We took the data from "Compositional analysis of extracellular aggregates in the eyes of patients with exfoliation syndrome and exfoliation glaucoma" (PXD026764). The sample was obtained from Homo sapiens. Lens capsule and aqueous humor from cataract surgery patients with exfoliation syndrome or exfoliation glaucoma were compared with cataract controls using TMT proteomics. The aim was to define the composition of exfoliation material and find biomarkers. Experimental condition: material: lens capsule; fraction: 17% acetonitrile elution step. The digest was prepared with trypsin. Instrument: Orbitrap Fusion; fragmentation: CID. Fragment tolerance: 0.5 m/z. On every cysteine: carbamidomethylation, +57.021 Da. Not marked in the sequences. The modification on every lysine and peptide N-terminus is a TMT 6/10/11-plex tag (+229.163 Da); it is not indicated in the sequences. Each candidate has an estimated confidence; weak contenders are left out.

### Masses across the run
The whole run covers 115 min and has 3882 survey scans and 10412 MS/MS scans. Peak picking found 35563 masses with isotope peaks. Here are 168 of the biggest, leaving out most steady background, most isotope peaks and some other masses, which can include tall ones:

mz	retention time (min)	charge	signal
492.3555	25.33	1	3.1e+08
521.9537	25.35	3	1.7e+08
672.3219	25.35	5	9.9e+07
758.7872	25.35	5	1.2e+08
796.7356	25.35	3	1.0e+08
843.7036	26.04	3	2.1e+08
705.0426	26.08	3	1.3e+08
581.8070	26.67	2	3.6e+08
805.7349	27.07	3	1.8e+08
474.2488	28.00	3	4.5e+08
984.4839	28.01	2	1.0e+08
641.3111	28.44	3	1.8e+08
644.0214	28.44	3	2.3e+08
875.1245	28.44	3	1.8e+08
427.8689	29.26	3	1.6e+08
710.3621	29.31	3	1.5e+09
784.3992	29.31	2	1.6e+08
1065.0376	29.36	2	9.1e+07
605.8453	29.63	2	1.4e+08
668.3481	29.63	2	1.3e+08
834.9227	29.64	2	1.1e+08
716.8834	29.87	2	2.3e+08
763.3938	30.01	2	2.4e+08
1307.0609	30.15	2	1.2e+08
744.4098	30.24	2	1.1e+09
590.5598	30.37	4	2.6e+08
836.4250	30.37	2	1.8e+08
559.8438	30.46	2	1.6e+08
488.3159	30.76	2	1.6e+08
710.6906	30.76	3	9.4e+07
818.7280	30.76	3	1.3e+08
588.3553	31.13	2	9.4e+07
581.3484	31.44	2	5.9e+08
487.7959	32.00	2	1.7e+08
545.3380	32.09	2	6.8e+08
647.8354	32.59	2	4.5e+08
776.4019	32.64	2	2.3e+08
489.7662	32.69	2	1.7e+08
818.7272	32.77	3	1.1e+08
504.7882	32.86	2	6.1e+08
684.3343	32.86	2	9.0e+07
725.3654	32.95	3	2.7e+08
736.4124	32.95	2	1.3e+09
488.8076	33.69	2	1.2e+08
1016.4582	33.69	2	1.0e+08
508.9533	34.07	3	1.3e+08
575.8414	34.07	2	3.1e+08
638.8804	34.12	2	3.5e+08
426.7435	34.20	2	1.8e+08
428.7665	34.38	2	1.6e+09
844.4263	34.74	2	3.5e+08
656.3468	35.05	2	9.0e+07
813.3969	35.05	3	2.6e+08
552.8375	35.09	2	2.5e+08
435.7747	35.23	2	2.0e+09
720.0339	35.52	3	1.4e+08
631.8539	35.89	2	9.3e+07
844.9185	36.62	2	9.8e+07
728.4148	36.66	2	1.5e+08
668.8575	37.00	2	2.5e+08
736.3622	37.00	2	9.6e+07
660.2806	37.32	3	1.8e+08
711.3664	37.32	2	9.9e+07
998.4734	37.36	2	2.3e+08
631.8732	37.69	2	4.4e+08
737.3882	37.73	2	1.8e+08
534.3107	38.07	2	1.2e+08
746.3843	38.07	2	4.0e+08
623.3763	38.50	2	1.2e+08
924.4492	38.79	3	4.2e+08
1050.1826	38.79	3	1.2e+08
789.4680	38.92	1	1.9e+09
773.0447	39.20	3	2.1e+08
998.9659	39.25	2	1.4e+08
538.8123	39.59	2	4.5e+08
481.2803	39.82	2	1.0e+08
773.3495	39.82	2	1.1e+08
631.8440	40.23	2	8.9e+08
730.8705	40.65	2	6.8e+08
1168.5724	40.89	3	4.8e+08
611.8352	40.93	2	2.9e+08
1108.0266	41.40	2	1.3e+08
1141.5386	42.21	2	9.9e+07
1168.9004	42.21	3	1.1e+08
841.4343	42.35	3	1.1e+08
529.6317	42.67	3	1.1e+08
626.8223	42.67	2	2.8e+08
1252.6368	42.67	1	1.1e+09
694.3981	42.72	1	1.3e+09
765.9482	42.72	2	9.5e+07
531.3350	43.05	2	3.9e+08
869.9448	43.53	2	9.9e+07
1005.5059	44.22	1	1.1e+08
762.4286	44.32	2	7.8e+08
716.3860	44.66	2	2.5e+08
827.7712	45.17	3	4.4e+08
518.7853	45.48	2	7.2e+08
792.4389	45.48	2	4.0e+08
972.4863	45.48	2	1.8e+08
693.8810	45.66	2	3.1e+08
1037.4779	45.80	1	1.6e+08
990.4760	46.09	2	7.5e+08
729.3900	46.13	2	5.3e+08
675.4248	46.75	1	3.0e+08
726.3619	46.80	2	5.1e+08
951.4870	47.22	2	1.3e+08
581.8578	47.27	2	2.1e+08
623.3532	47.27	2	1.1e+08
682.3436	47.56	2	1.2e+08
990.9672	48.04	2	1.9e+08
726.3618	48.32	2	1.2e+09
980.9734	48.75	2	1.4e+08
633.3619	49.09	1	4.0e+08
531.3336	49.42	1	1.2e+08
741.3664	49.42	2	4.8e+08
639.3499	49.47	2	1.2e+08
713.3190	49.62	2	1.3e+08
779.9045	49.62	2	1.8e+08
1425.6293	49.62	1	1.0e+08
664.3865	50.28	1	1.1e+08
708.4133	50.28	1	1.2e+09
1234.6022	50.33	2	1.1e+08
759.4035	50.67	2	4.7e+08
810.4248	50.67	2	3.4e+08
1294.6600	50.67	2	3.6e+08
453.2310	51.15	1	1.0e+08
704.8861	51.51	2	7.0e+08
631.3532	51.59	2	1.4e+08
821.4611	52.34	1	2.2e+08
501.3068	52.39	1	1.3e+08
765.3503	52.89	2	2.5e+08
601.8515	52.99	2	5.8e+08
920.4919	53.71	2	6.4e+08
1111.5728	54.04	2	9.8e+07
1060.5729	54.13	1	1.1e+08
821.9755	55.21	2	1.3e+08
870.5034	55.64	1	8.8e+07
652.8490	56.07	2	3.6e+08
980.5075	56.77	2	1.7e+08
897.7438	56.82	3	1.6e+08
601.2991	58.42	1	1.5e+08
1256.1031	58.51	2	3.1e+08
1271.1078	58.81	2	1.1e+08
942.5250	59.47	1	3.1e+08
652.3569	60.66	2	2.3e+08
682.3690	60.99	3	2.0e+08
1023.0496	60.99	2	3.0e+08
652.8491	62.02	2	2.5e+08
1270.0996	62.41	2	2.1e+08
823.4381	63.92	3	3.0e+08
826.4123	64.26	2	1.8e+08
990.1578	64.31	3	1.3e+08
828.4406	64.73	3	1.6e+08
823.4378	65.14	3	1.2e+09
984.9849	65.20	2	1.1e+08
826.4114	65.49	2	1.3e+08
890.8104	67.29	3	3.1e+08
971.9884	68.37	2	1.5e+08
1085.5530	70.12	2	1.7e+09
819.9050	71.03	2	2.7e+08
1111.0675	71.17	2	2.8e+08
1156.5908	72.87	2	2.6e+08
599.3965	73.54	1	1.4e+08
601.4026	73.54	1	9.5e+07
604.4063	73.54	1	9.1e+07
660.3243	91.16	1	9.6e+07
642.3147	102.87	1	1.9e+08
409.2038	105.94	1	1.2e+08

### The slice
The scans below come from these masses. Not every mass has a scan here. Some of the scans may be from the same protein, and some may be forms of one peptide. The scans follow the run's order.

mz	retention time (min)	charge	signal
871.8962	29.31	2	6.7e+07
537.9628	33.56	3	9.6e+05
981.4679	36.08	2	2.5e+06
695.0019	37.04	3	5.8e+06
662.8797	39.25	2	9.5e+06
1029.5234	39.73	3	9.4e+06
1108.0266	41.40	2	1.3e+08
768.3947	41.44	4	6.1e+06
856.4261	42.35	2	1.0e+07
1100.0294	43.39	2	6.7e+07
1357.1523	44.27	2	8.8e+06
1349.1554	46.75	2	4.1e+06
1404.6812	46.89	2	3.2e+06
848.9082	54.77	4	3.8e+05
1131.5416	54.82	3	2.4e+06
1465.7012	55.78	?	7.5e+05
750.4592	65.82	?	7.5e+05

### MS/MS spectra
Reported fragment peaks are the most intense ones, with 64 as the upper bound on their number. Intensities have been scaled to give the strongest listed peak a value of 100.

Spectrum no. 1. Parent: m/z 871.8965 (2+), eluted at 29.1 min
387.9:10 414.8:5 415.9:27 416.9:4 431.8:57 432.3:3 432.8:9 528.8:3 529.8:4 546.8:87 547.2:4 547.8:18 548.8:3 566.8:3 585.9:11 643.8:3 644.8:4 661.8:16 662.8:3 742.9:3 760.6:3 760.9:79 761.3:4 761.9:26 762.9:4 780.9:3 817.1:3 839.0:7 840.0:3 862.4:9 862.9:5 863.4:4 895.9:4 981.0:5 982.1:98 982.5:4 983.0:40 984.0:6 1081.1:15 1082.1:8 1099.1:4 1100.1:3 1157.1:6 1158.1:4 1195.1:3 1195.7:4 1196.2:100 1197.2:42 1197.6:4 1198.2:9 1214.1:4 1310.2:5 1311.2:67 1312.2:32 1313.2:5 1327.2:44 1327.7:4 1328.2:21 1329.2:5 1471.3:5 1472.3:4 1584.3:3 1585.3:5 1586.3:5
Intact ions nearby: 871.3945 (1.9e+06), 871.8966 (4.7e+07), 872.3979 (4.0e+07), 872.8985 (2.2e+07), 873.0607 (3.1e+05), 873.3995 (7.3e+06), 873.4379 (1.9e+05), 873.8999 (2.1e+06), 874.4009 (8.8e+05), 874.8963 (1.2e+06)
What each peak is: y3 431.8 | y4 546.8 | y5 661.8 | y6 760.9 | y10 1157.1 | y11 1214.1 | y12 1327.2 | b2 415.9 | b4 585.9 | b8 982.1 | b9 1081.1 | b10 1196.2 | b11 1311.2 | b12 1471.3 | y3-NH3 414.8 | y4-NH3 529.8 | y5-H2O 643.8 | y5-NH3 644.8 | y6-H2O 742.9 | y12-NH3 1310.2 | a2 387.9 | p-H2O^2 862.4 | b2 iso1 416.9 | y5 iso1 662.8 | b9 iso1 1082.1 | y10 iso1 1158.1 | b10 iso1 1197.2 | b11 iso1 1312.2 | b12 iso1 1472.3
Candidate: GEP[Oxidation]GPP[Oxidation]ADVDDCPR (35%) or GEP[Oxidation]GP[Oxidation]PADVDDCPR (35%)
The doubt is over which residue is modified.
Protein: Collagen alpha-4(IV) chain (COL4A4, P53420), if the peptide is right

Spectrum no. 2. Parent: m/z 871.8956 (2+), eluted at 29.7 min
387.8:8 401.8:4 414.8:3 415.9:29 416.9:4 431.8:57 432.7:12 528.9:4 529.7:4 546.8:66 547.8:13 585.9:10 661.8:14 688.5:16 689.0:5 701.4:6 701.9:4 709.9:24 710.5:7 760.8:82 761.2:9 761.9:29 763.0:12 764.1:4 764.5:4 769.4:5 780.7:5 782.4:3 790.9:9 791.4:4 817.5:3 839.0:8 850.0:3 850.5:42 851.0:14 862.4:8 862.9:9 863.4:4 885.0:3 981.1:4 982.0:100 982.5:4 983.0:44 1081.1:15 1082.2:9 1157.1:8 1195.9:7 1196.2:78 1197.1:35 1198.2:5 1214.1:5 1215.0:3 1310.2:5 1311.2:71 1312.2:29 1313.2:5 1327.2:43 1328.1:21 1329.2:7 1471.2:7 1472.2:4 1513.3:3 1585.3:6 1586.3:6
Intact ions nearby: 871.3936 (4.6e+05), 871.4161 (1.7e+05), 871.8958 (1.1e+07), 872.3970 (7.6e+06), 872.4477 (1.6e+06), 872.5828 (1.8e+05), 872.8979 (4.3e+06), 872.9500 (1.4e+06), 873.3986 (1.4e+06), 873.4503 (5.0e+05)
What each peak is: -
Candidate: not identified

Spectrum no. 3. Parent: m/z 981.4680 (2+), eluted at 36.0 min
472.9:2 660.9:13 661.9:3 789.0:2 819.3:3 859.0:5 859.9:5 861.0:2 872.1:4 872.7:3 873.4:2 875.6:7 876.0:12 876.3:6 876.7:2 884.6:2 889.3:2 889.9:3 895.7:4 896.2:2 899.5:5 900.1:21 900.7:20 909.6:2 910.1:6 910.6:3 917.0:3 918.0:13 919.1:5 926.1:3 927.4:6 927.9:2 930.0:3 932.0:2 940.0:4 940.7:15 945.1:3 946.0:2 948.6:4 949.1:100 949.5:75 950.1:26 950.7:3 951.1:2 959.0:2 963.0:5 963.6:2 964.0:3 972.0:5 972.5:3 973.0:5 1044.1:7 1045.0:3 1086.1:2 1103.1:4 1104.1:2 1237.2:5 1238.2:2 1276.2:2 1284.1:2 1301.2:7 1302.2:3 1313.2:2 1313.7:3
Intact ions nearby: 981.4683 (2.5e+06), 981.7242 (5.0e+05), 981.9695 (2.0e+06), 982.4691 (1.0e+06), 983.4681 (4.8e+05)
What each peak is: -
Candidate: unknown

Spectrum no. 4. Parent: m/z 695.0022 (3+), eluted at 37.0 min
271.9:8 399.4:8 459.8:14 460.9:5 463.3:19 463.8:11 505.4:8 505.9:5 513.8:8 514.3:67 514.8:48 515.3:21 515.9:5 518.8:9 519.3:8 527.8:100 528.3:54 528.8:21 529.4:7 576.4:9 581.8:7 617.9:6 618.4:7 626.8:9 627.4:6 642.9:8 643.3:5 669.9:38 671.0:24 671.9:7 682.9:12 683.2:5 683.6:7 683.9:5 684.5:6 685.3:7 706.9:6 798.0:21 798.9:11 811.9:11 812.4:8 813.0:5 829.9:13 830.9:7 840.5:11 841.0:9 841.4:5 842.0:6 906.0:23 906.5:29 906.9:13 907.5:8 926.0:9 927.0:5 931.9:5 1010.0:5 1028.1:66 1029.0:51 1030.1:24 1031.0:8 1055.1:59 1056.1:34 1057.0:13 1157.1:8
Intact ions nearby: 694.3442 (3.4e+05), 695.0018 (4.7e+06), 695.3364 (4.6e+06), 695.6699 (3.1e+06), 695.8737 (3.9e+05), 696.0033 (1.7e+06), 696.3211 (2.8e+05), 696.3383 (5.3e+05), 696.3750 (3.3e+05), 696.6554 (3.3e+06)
What each peak is: y2 271.9 | y4 459.8 | y6 669.9 | y7 829.9 | y9 1028.1 | y9^2 514.3 | y10 1157.1 | y11^2 642.9 | b3 581.8 | b4 682.9 | b5 798.0 | b5^2 399.4 | b6 926.0 | b6^2 463.3 | b7 1055.1 | b7^2 527.8 | b8^2 576.4 | b9^2 626.8 | b10^2 706.9 | b12^2 812.4 | b13^2 840.5 | b14^2 906.5 | y9-H2O^2 505.4 | y4 iso1 460.9 | b5 iso1 798.9 | y7 iso1 830.9 | b6 iso1 927.0 | y9 iso1 1029.0 | b7 iso1 1056.1
Candidate: HSQTDQEPTCPLGMPR (99%)
Protein: Collagen alpha-4(IV) chain (COL4A4, P53420)

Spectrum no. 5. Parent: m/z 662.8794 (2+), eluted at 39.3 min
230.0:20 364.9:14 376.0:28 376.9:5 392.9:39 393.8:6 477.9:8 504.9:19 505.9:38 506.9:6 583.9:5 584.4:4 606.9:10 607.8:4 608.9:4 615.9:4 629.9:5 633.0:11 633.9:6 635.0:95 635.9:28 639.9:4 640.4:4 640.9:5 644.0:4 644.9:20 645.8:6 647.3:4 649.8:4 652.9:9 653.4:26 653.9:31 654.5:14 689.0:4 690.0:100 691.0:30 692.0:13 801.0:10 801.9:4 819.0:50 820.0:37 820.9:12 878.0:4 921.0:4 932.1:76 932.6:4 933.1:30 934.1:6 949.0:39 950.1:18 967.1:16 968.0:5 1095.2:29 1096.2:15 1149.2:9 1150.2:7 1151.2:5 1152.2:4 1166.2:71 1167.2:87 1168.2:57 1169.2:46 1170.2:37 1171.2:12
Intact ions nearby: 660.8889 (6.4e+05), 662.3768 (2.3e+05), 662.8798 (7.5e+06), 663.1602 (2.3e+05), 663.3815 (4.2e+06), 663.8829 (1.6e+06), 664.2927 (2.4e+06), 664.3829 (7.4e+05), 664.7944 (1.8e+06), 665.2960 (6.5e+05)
What each peak is: y1 376.0 | y2 504.9 | y3 633.0 | y4 690.0 | y5 819.0 | y6 932.1 | b1 392.9 | b2 505.9 | b3 635.0 | b6 949.0 | y3-NH3 615.9 | y5-H2O 801.0 | a1 364.9 | a2 477.9 | a3 606.9 | a6 921.0 | p-H2O^2 653.9 | y1 iso1 376.9 | b1 iso1 393.8 | b2 iso1 506.9 | b3 iso1 635.9 | y4 iso1 691.0 | b6 iso1 950.1
Candidate: YLEGQEK (98%)
Protein: Collagen alpha-4(IV) chain (COL4A4, P53420)

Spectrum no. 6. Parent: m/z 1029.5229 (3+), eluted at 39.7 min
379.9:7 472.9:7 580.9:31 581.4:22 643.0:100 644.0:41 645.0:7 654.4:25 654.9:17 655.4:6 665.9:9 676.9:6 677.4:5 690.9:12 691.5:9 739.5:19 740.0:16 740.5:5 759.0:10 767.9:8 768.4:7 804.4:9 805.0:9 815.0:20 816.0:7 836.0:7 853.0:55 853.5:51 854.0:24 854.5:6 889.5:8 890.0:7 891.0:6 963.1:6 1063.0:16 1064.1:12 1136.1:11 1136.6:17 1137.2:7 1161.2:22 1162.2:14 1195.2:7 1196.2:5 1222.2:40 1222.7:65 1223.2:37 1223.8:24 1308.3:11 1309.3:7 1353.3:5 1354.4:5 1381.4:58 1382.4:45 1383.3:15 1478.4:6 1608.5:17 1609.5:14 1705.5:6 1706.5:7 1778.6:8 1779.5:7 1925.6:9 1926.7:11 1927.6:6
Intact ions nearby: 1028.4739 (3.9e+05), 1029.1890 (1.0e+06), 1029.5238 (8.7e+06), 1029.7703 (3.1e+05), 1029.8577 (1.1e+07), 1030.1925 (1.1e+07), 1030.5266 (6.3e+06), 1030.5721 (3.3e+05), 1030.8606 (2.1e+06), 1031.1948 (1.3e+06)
What each peak is: y2 472.9 | y4 643.0 | y6 815.0 | y10 1195.2 | y11 1308.3 | y11^2 654.4 | y13 1478.4 | y13^2 739.5 | y14^2 767.9 | y16 1705.5 | y16^2 853.0 | y18 1925.6 | y18^2 963.1 | b7 1161.2 | b7^2 580.9 | b9 1381.4 | b9^2 690.9 | b12 1608.5 | b12^2 804.4 | b14 1778.6 | b14^2 889.5 | b19^2 1136.6 | b21^2 1222.7 | a9 1353.3 | b3 or y14-H2O^2 759.0 | y4 iso1 644.0 | y6 iso1 816.0 | b7 iso1 1162.2 | y10 iso1 1196.2 | y11 iso1 1309.3 | b9 iso1 1382.4 | b12 iso1 1609.5 | y16 iso1 1706.5 | b14 iso1 1779.5 | y18 iso1 1926.7
Candidate: KGDTGEDGYP[Oxidation]GGP[Oxidation]GP[Oxidation]P[Oxidation]GPIGDP[Oxidation]GPK (25%) or KGDTGEDGYP[Oxidation]GGP[Oxidation]GPP[Oxidation]GP[Oxidation]IGDP[Oxidation]GPK (10%)
The doubt is over which residue is modified.
Protein: Collagen alpha-4(IV) chain (COL4A4, P53420), if the peptide is right

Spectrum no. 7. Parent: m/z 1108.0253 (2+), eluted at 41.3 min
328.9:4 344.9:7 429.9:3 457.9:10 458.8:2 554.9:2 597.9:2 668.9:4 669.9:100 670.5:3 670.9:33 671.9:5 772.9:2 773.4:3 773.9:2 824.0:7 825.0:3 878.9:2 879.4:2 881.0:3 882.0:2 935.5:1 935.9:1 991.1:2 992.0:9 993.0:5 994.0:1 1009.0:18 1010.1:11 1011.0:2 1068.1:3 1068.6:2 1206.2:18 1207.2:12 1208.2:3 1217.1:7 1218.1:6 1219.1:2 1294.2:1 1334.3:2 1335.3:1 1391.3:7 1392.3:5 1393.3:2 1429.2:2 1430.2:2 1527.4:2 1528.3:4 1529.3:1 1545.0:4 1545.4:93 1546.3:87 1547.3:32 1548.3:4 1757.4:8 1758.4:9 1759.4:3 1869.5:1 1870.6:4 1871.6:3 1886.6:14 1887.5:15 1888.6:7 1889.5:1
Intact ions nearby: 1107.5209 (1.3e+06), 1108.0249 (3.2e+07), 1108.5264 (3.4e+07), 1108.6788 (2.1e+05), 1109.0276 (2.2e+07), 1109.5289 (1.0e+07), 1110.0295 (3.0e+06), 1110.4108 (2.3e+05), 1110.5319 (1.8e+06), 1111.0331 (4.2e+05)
What each peak is: -
Candidate: none found

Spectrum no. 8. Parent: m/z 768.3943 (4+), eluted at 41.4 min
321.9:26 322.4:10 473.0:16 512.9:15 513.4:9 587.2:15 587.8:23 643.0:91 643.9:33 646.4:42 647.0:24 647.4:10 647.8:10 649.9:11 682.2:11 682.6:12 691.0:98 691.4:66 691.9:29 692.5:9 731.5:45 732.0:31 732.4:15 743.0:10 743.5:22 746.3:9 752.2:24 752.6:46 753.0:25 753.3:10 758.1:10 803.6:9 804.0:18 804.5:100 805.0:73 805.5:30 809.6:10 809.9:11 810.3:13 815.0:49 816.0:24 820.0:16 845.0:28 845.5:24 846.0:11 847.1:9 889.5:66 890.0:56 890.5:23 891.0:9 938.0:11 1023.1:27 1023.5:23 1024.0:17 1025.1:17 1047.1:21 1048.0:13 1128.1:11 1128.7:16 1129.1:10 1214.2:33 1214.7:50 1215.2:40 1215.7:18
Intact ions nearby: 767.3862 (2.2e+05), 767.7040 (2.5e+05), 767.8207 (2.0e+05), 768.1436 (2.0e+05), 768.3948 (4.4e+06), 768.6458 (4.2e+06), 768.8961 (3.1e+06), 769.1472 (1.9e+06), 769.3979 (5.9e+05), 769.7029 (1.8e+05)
What each peak is: y11^2 647.0 | y13^2 732.0 | y16^2 845.5 | y23^2 1214.2 | b9^2 691.4 | b12^2 805.0 | b14^2 890.0 | b17^2 1023.5 | b19^2 1128.7 | a3 731.5 | y8^2 or y3-NH3 513.4
Candidate: KGDTGEDGYP[Oxidation]GGP[Oxidation]GPP[Oxidation]GPIGDP[Oxidation]GPK (65%)
Protein: Collagen alpha-4(IV) chain (COL4A4, P53420), if the peptide is right

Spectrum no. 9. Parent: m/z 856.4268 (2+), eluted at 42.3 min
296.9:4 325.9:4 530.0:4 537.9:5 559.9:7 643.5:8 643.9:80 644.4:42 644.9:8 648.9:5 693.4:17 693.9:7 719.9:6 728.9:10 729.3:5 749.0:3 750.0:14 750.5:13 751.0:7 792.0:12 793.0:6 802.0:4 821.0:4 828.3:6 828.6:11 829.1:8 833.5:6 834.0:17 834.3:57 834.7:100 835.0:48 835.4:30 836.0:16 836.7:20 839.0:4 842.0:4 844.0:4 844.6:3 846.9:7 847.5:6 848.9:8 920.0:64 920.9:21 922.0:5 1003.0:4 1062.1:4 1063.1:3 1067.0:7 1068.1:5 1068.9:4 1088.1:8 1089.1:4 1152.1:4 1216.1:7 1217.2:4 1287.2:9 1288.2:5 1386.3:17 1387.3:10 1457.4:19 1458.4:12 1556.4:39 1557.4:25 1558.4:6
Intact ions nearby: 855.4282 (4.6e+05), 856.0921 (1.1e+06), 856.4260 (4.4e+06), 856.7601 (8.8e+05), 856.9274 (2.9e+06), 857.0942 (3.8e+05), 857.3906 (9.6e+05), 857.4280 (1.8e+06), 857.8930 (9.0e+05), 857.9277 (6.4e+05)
What each peak is: y3 325.9 | y8 792.0 | y11 1152.1 | b3 559.9 | b4 719.9 | b5 848.9 | b6 920.0 | b8 1088.1 | b9 1216.1 | b10 1287.2 | b11 1386.3 | b12 1457.4 | b13 1556.4 | a5 821.0 | y8 iso1 793.0 | b6 iso1 920.9 | b8 iso1 1089.1 | b9 iso1 1217.2 | b10 iso1 1288.2 | b11 iso1 1387.3 | b12 iso1 1458.4 | b13 iso1 1557.4
Candidate: CAVCEAPAQAVAVH (99%)
Protein: Collagen alpha-4(IV) chain (COL4A4, P53420)

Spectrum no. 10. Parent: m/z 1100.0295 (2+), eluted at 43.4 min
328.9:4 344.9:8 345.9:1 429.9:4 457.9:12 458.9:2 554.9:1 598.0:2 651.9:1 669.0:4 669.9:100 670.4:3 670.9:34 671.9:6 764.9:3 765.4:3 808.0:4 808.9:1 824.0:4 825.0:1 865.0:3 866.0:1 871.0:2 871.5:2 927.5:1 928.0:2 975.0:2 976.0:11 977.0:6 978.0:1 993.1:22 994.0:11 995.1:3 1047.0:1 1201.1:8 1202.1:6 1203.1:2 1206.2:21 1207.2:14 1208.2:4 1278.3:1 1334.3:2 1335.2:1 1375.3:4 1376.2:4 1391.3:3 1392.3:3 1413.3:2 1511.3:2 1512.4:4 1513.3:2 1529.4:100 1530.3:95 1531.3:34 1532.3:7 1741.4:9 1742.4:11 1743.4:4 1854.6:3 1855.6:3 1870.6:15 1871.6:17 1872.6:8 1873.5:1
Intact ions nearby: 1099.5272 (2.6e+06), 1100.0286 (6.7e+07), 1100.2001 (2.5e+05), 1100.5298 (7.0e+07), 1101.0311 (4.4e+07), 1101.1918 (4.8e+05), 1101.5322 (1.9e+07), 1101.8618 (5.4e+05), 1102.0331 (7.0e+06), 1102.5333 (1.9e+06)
What each peak is: y3 328.9 | y6 598.0 | y8 808.0 | y9 865.0 | y10 993.1 | y14 1375.3 | y16 1529.4 | y18 1741.4 | y19 1854.6 | b1 344.9 | b2 457.9 | b4 669.9 | b6 824.0 | b10 1206.2 | b11 1334.3 | b12 1391.3 | b17 1870.6 | y10-H2O 975.0 | y10-NH3 976.0 | y16-H2O 1511.3 | y16-NH3 1512.4 | a2 429.9 | b2 iso1 458.9 | y8 iso1 808.9 | b6 iso1 825.0 | y9 iso1 866.0 | y10-NH3 iso1 977.0 | y10 iso1 994.0 | b10 iso1 1207.2 | b11 iso1 1335.2 | y14 iso1 1376.2 | b12 iso1 1392.3 | y16-NH3 iso1 1513.3 | y16 iso1 1530.3 | y18 iso1 1742.4 | y19 iso1 1855.6 | b17 iso1 1871.6
Candidate: DIPDPGPP[Oxidation]GDQGPP[Oxidation]GPDGPR (65%)
Protein: Collagen alpha-4(IV) chain (COL4A4, P53420), if the peptide is right

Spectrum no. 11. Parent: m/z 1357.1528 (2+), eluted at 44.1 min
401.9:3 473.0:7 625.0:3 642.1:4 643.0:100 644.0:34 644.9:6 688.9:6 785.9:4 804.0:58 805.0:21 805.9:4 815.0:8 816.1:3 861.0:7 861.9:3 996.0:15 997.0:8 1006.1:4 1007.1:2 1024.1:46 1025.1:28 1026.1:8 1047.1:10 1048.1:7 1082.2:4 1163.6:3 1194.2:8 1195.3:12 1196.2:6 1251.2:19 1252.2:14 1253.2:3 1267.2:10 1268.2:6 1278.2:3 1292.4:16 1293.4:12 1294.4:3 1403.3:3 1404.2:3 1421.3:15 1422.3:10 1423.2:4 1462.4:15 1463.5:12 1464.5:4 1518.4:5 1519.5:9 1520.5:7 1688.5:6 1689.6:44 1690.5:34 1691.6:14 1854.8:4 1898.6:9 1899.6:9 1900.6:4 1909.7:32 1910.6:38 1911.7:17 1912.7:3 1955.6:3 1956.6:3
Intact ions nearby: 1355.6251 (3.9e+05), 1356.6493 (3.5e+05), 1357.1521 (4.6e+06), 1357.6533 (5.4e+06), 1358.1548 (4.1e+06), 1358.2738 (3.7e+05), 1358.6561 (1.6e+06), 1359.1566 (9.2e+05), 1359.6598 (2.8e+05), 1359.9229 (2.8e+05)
What each peak is: y2 473.0 | y4 643.0 | y6 815.0 | y9 1082.2 | y10 1195.3 | y11 1292.4 | y13 1462.4 | y14 1519.5 | y16 1689.6 | y18 1909.7 | b2 401.9 | b5 688.9 | b6 804.0 | b7 861.0 | b8 1024.1 | b10 1194.2 | b11 1251.2 | b13 1421.3 | b14 1518.4 | b16 1688.5 | b18 1898.6 | b19 1955.6 | y4-H2O 625.0 | b6-H2O 785.9 | b8-H2O 1006.1 | b13-H2O 1403.3 | b13-NH3 1404.2 | a8 996.0 | y4 iso1 644.0 | b6 iso1 805.0 | y6 iso1 816.1 | b7 iso1 861.9 | b8-H2O iso1 1007.1 | b8 iso1 1025.1 | y10 iso1 1196.2 | b11 iso1 1252.2 | y11 iso1 1293.4 | b13 iso1 1422.3 | y13 iso1 1463.5 | y14 iso1 1520.5 | y16 iso1 1690.5 | b18 iso1 1899.6 | y18 iso1 1910.6 | b19 iso1 1956.6
Candidate: GDTGEDGYP[Oxidation]GGP[Oxidation]GPP[Oxidation]GPIGDP[Oxidation]GPK (70%)
Protein: Collagen alpha-4(IV) chain (COL4A4, P53420), if the peptide is right

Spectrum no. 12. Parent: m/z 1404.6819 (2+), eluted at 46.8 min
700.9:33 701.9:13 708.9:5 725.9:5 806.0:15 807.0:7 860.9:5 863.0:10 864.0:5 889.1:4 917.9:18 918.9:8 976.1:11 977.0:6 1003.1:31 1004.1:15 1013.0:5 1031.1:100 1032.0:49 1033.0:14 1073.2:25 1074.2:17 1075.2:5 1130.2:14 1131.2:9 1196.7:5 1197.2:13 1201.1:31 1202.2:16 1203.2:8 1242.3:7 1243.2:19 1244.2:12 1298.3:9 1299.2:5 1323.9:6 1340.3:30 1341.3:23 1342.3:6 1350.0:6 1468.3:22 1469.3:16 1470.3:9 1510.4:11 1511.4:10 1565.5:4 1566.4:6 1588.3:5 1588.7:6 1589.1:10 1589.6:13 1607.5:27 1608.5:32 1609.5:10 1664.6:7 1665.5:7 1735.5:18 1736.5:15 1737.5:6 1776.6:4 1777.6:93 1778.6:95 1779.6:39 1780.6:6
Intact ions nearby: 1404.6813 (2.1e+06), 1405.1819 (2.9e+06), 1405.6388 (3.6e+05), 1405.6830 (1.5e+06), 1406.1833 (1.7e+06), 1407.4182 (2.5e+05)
What each peak is: y4 708.9 | y5 806.0 | y6 863.0 | y7 976.1 | y8 1073.2 | y9 1130.2 | y10 1243.2 | y11 1340.3 | y13 1510.4 | y14 1607.5 | y15 1664.6 | y16 1777.6 | y16^2 889.1 | y22^2 1197.2 | b5 700.9 | b6 860.9 | b7 917.9 | b8 1031.1 | b10 1201.1 | b11 1298.3 | b13 1468.3 | b14 1565.5 | b16 1735.5 | b8-H2O 1013.0 | a8 1003.1 | b5 iso1 701.9 | y5 iso1 807.0 | y6 iso1 864.0 | b7 iso1 918.9 | y7 iso1 977.0 | b8 iso1 1032.0 | y8 iso1 1074.2 | y9 iso1 1131.2 | b10 iso1 1202.2 | y10 iso1 1244.2 | b11 iso1 1299.2 | y11 iso1 1341.3 | b13 iso1 1469.3 | y13 iso1 1511.4 | y14 iso1 1608.5 | y15 iso1 1665.5 | b16 iso1 1736.5 | y16 iso1 1778.6
Candidate: GEP[Oxidation]GDCGLP[Oxidation]GPP[Oxidation]GPP[Oxidation]GPP[Oxidation]GPP[Oxidation]GYK (60%)
Protein: Collagen alpha-4(IV) chain (COL4A4, P53420), if the peptide is right

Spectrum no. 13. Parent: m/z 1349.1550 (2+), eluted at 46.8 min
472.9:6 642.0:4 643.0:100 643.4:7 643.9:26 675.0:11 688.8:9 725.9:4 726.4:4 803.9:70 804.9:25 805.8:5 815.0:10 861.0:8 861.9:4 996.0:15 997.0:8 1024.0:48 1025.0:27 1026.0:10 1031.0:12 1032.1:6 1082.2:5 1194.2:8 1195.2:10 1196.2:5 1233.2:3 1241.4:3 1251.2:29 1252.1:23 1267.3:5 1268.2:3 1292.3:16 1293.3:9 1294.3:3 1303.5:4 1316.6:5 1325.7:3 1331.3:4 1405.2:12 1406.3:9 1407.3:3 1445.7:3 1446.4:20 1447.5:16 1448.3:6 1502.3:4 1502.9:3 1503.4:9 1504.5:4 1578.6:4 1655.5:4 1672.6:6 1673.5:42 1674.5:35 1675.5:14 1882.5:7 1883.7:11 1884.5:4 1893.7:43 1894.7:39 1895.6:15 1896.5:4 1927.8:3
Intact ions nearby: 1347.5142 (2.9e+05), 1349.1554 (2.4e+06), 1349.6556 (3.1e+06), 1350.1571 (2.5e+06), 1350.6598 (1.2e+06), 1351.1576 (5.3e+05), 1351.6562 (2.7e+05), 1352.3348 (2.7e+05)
What each peak is: y2 472.9 | y4 643.0 | y6 815.0 | y9 1082.2 | y10 1195.2 | y11 1292.3 | y12^2 675.0 | y13 1446.4 | y14 1503.4 | y16 1673.5 | y18 1893.7 | b5 688.8 | b6 803.9 | b7 861.0 | b8 1024.0 | b10 1194.2 | b11 1251.2 | b13 1405.2 | b14 1502.3 | b16 1672.6 | b18 1882.5 | y16-H2O 1655.5 | b11-H2O 1233.2 | a8 996.0 | b6 iso1 804.9 | b7 iso1 861.9 | b8 iso1 1025.0 | y10 iso1 1196.2 | b11 iso1 1252.1 | y11 iso1 1293.3 | b13 iso1 1406.3 | y13 iso1 1447.5 | y14 iso1 1504.5 | y16 iso1 1674.5 | y18 iso1 1894.7
Candidate: GDTGEDGYP[Oxidation]GGPGPP[Oxidation]GPIGDP[Oxidation]GPK (70%)
Protein: Collagen alpha-4(IV) chain (COL4A4, P53420), if the peptide is right

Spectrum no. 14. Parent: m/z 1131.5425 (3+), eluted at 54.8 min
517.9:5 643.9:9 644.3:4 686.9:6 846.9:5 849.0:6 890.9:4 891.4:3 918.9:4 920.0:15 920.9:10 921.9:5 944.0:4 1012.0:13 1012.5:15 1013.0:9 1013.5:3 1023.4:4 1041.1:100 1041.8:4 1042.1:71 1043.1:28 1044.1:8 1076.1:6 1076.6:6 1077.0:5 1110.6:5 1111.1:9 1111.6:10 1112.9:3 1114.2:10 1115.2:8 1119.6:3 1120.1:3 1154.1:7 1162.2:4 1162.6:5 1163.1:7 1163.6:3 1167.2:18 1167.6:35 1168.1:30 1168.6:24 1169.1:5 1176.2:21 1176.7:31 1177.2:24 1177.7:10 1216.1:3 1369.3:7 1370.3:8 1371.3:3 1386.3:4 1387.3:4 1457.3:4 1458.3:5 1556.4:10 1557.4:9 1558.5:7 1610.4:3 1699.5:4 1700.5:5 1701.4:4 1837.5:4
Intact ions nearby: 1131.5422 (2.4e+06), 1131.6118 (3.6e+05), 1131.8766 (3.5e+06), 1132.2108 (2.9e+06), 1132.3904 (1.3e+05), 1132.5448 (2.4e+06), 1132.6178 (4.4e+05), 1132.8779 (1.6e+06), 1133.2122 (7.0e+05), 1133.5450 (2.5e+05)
Relative to scan 9, this peptide measures about 1680.77 Da heavier. Recurring here: that scan's b5, b6, b11 and b13.
What each peak is: y5 686.9 | y7 944.0 | y8 1041.1 | y14 1699.5 | y15^2 918.9 | b5 849.0 | b6 920.0 | b11 1386.3 | b13 1556.4 | b15^2 890.9 | b17^2 1012.5 | b19^2 1119.6 | b20^2 1176.7 | b20-H2O^2 1167.2 | b19-H2O^2 or b19-NH3^2 1111.1 | b6 iso1 920.9 | b11 iso1 1387.3 | b13 iso1 1557.4 | y14 iso1 1700.5
Candidate: CAVCEAPAQAVAVHSQDQSIPPCPQTWR (99%)
Protein: Collagen alpha-4(IV) chain (COL4A4, P53420)

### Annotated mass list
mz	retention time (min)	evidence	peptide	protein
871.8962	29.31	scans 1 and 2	GEP[Oxidation]GPP[Oxidation]ADVDDCPR (only a guess)	COL4A4, if the peptide is right
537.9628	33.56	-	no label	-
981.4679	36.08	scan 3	no label	-
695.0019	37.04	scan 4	HSQTDQEPTCPLGMPR	COL4A4
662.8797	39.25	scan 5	YLEGQEK	COL4A4
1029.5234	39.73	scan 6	KGDTGEDGYP[Oxidation]GGP[Oxidation]GP[Oxidation]P[Oxidation]GPIGDP[Oxidation]GPK (only a guess)	COL4A4, if the peptide is right
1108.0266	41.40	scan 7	no label	-
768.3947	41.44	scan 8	KGDTGEDGYP[Oxidation]GGP[Oxidation]GPP[Oxidation]GPIGDP[Oxidation]GPK (uncertain)	COL4A4, if the peptide is right
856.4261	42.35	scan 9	CAVCEAPAQAVAVH	COL4A4
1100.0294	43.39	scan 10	DIPDPGPP[Oxidation]GDQGPP[Oxidation]GPDGPR (uncertain)	COL4A4, if the peptide is right
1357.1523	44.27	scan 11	GDTGEDGYP[Oxidation]GGP[Oxidation]GPP[Oxidation]GPIGDP[Oxidation]GPK (uncertain)	COL4A4, if the peptide is right
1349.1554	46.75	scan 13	GDTGEDGYP[Oxidation]GGPGPP[Oxidation]GPIGDP[Oxidation]GPK (uncertain)	COL4A4, if the peptide is right
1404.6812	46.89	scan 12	GEP[Oxidation]GDCGLP[Oxidation]GPP[Oxidation]GPP[Oxidation]GPP[Oxidation]GPP[Oxidation]GYK (uncertain)	COL4A4, if the peptide is right
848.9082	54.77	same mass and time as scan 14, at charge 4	CAVCEAPAQAVAVHSQDQSIPPCPQTWR	COL4A4
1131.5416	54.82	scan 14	CAVCEAPAQAVAVHSQDQSIPPCPQTWR	COL4A4
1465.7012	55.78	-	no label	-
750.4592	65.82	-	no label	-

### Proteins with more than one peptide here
- Scans 4, 5, 9 and 14: 4 peptides of Collagen alpha-4(IV) chain (COL4A4, P53420). These scans cover residues 1471-1486, 1495-1501 and 1566-1593 of its 1690 residues. Scans 1, 6, 8, 10, 11, 12 and 13 may belong here too.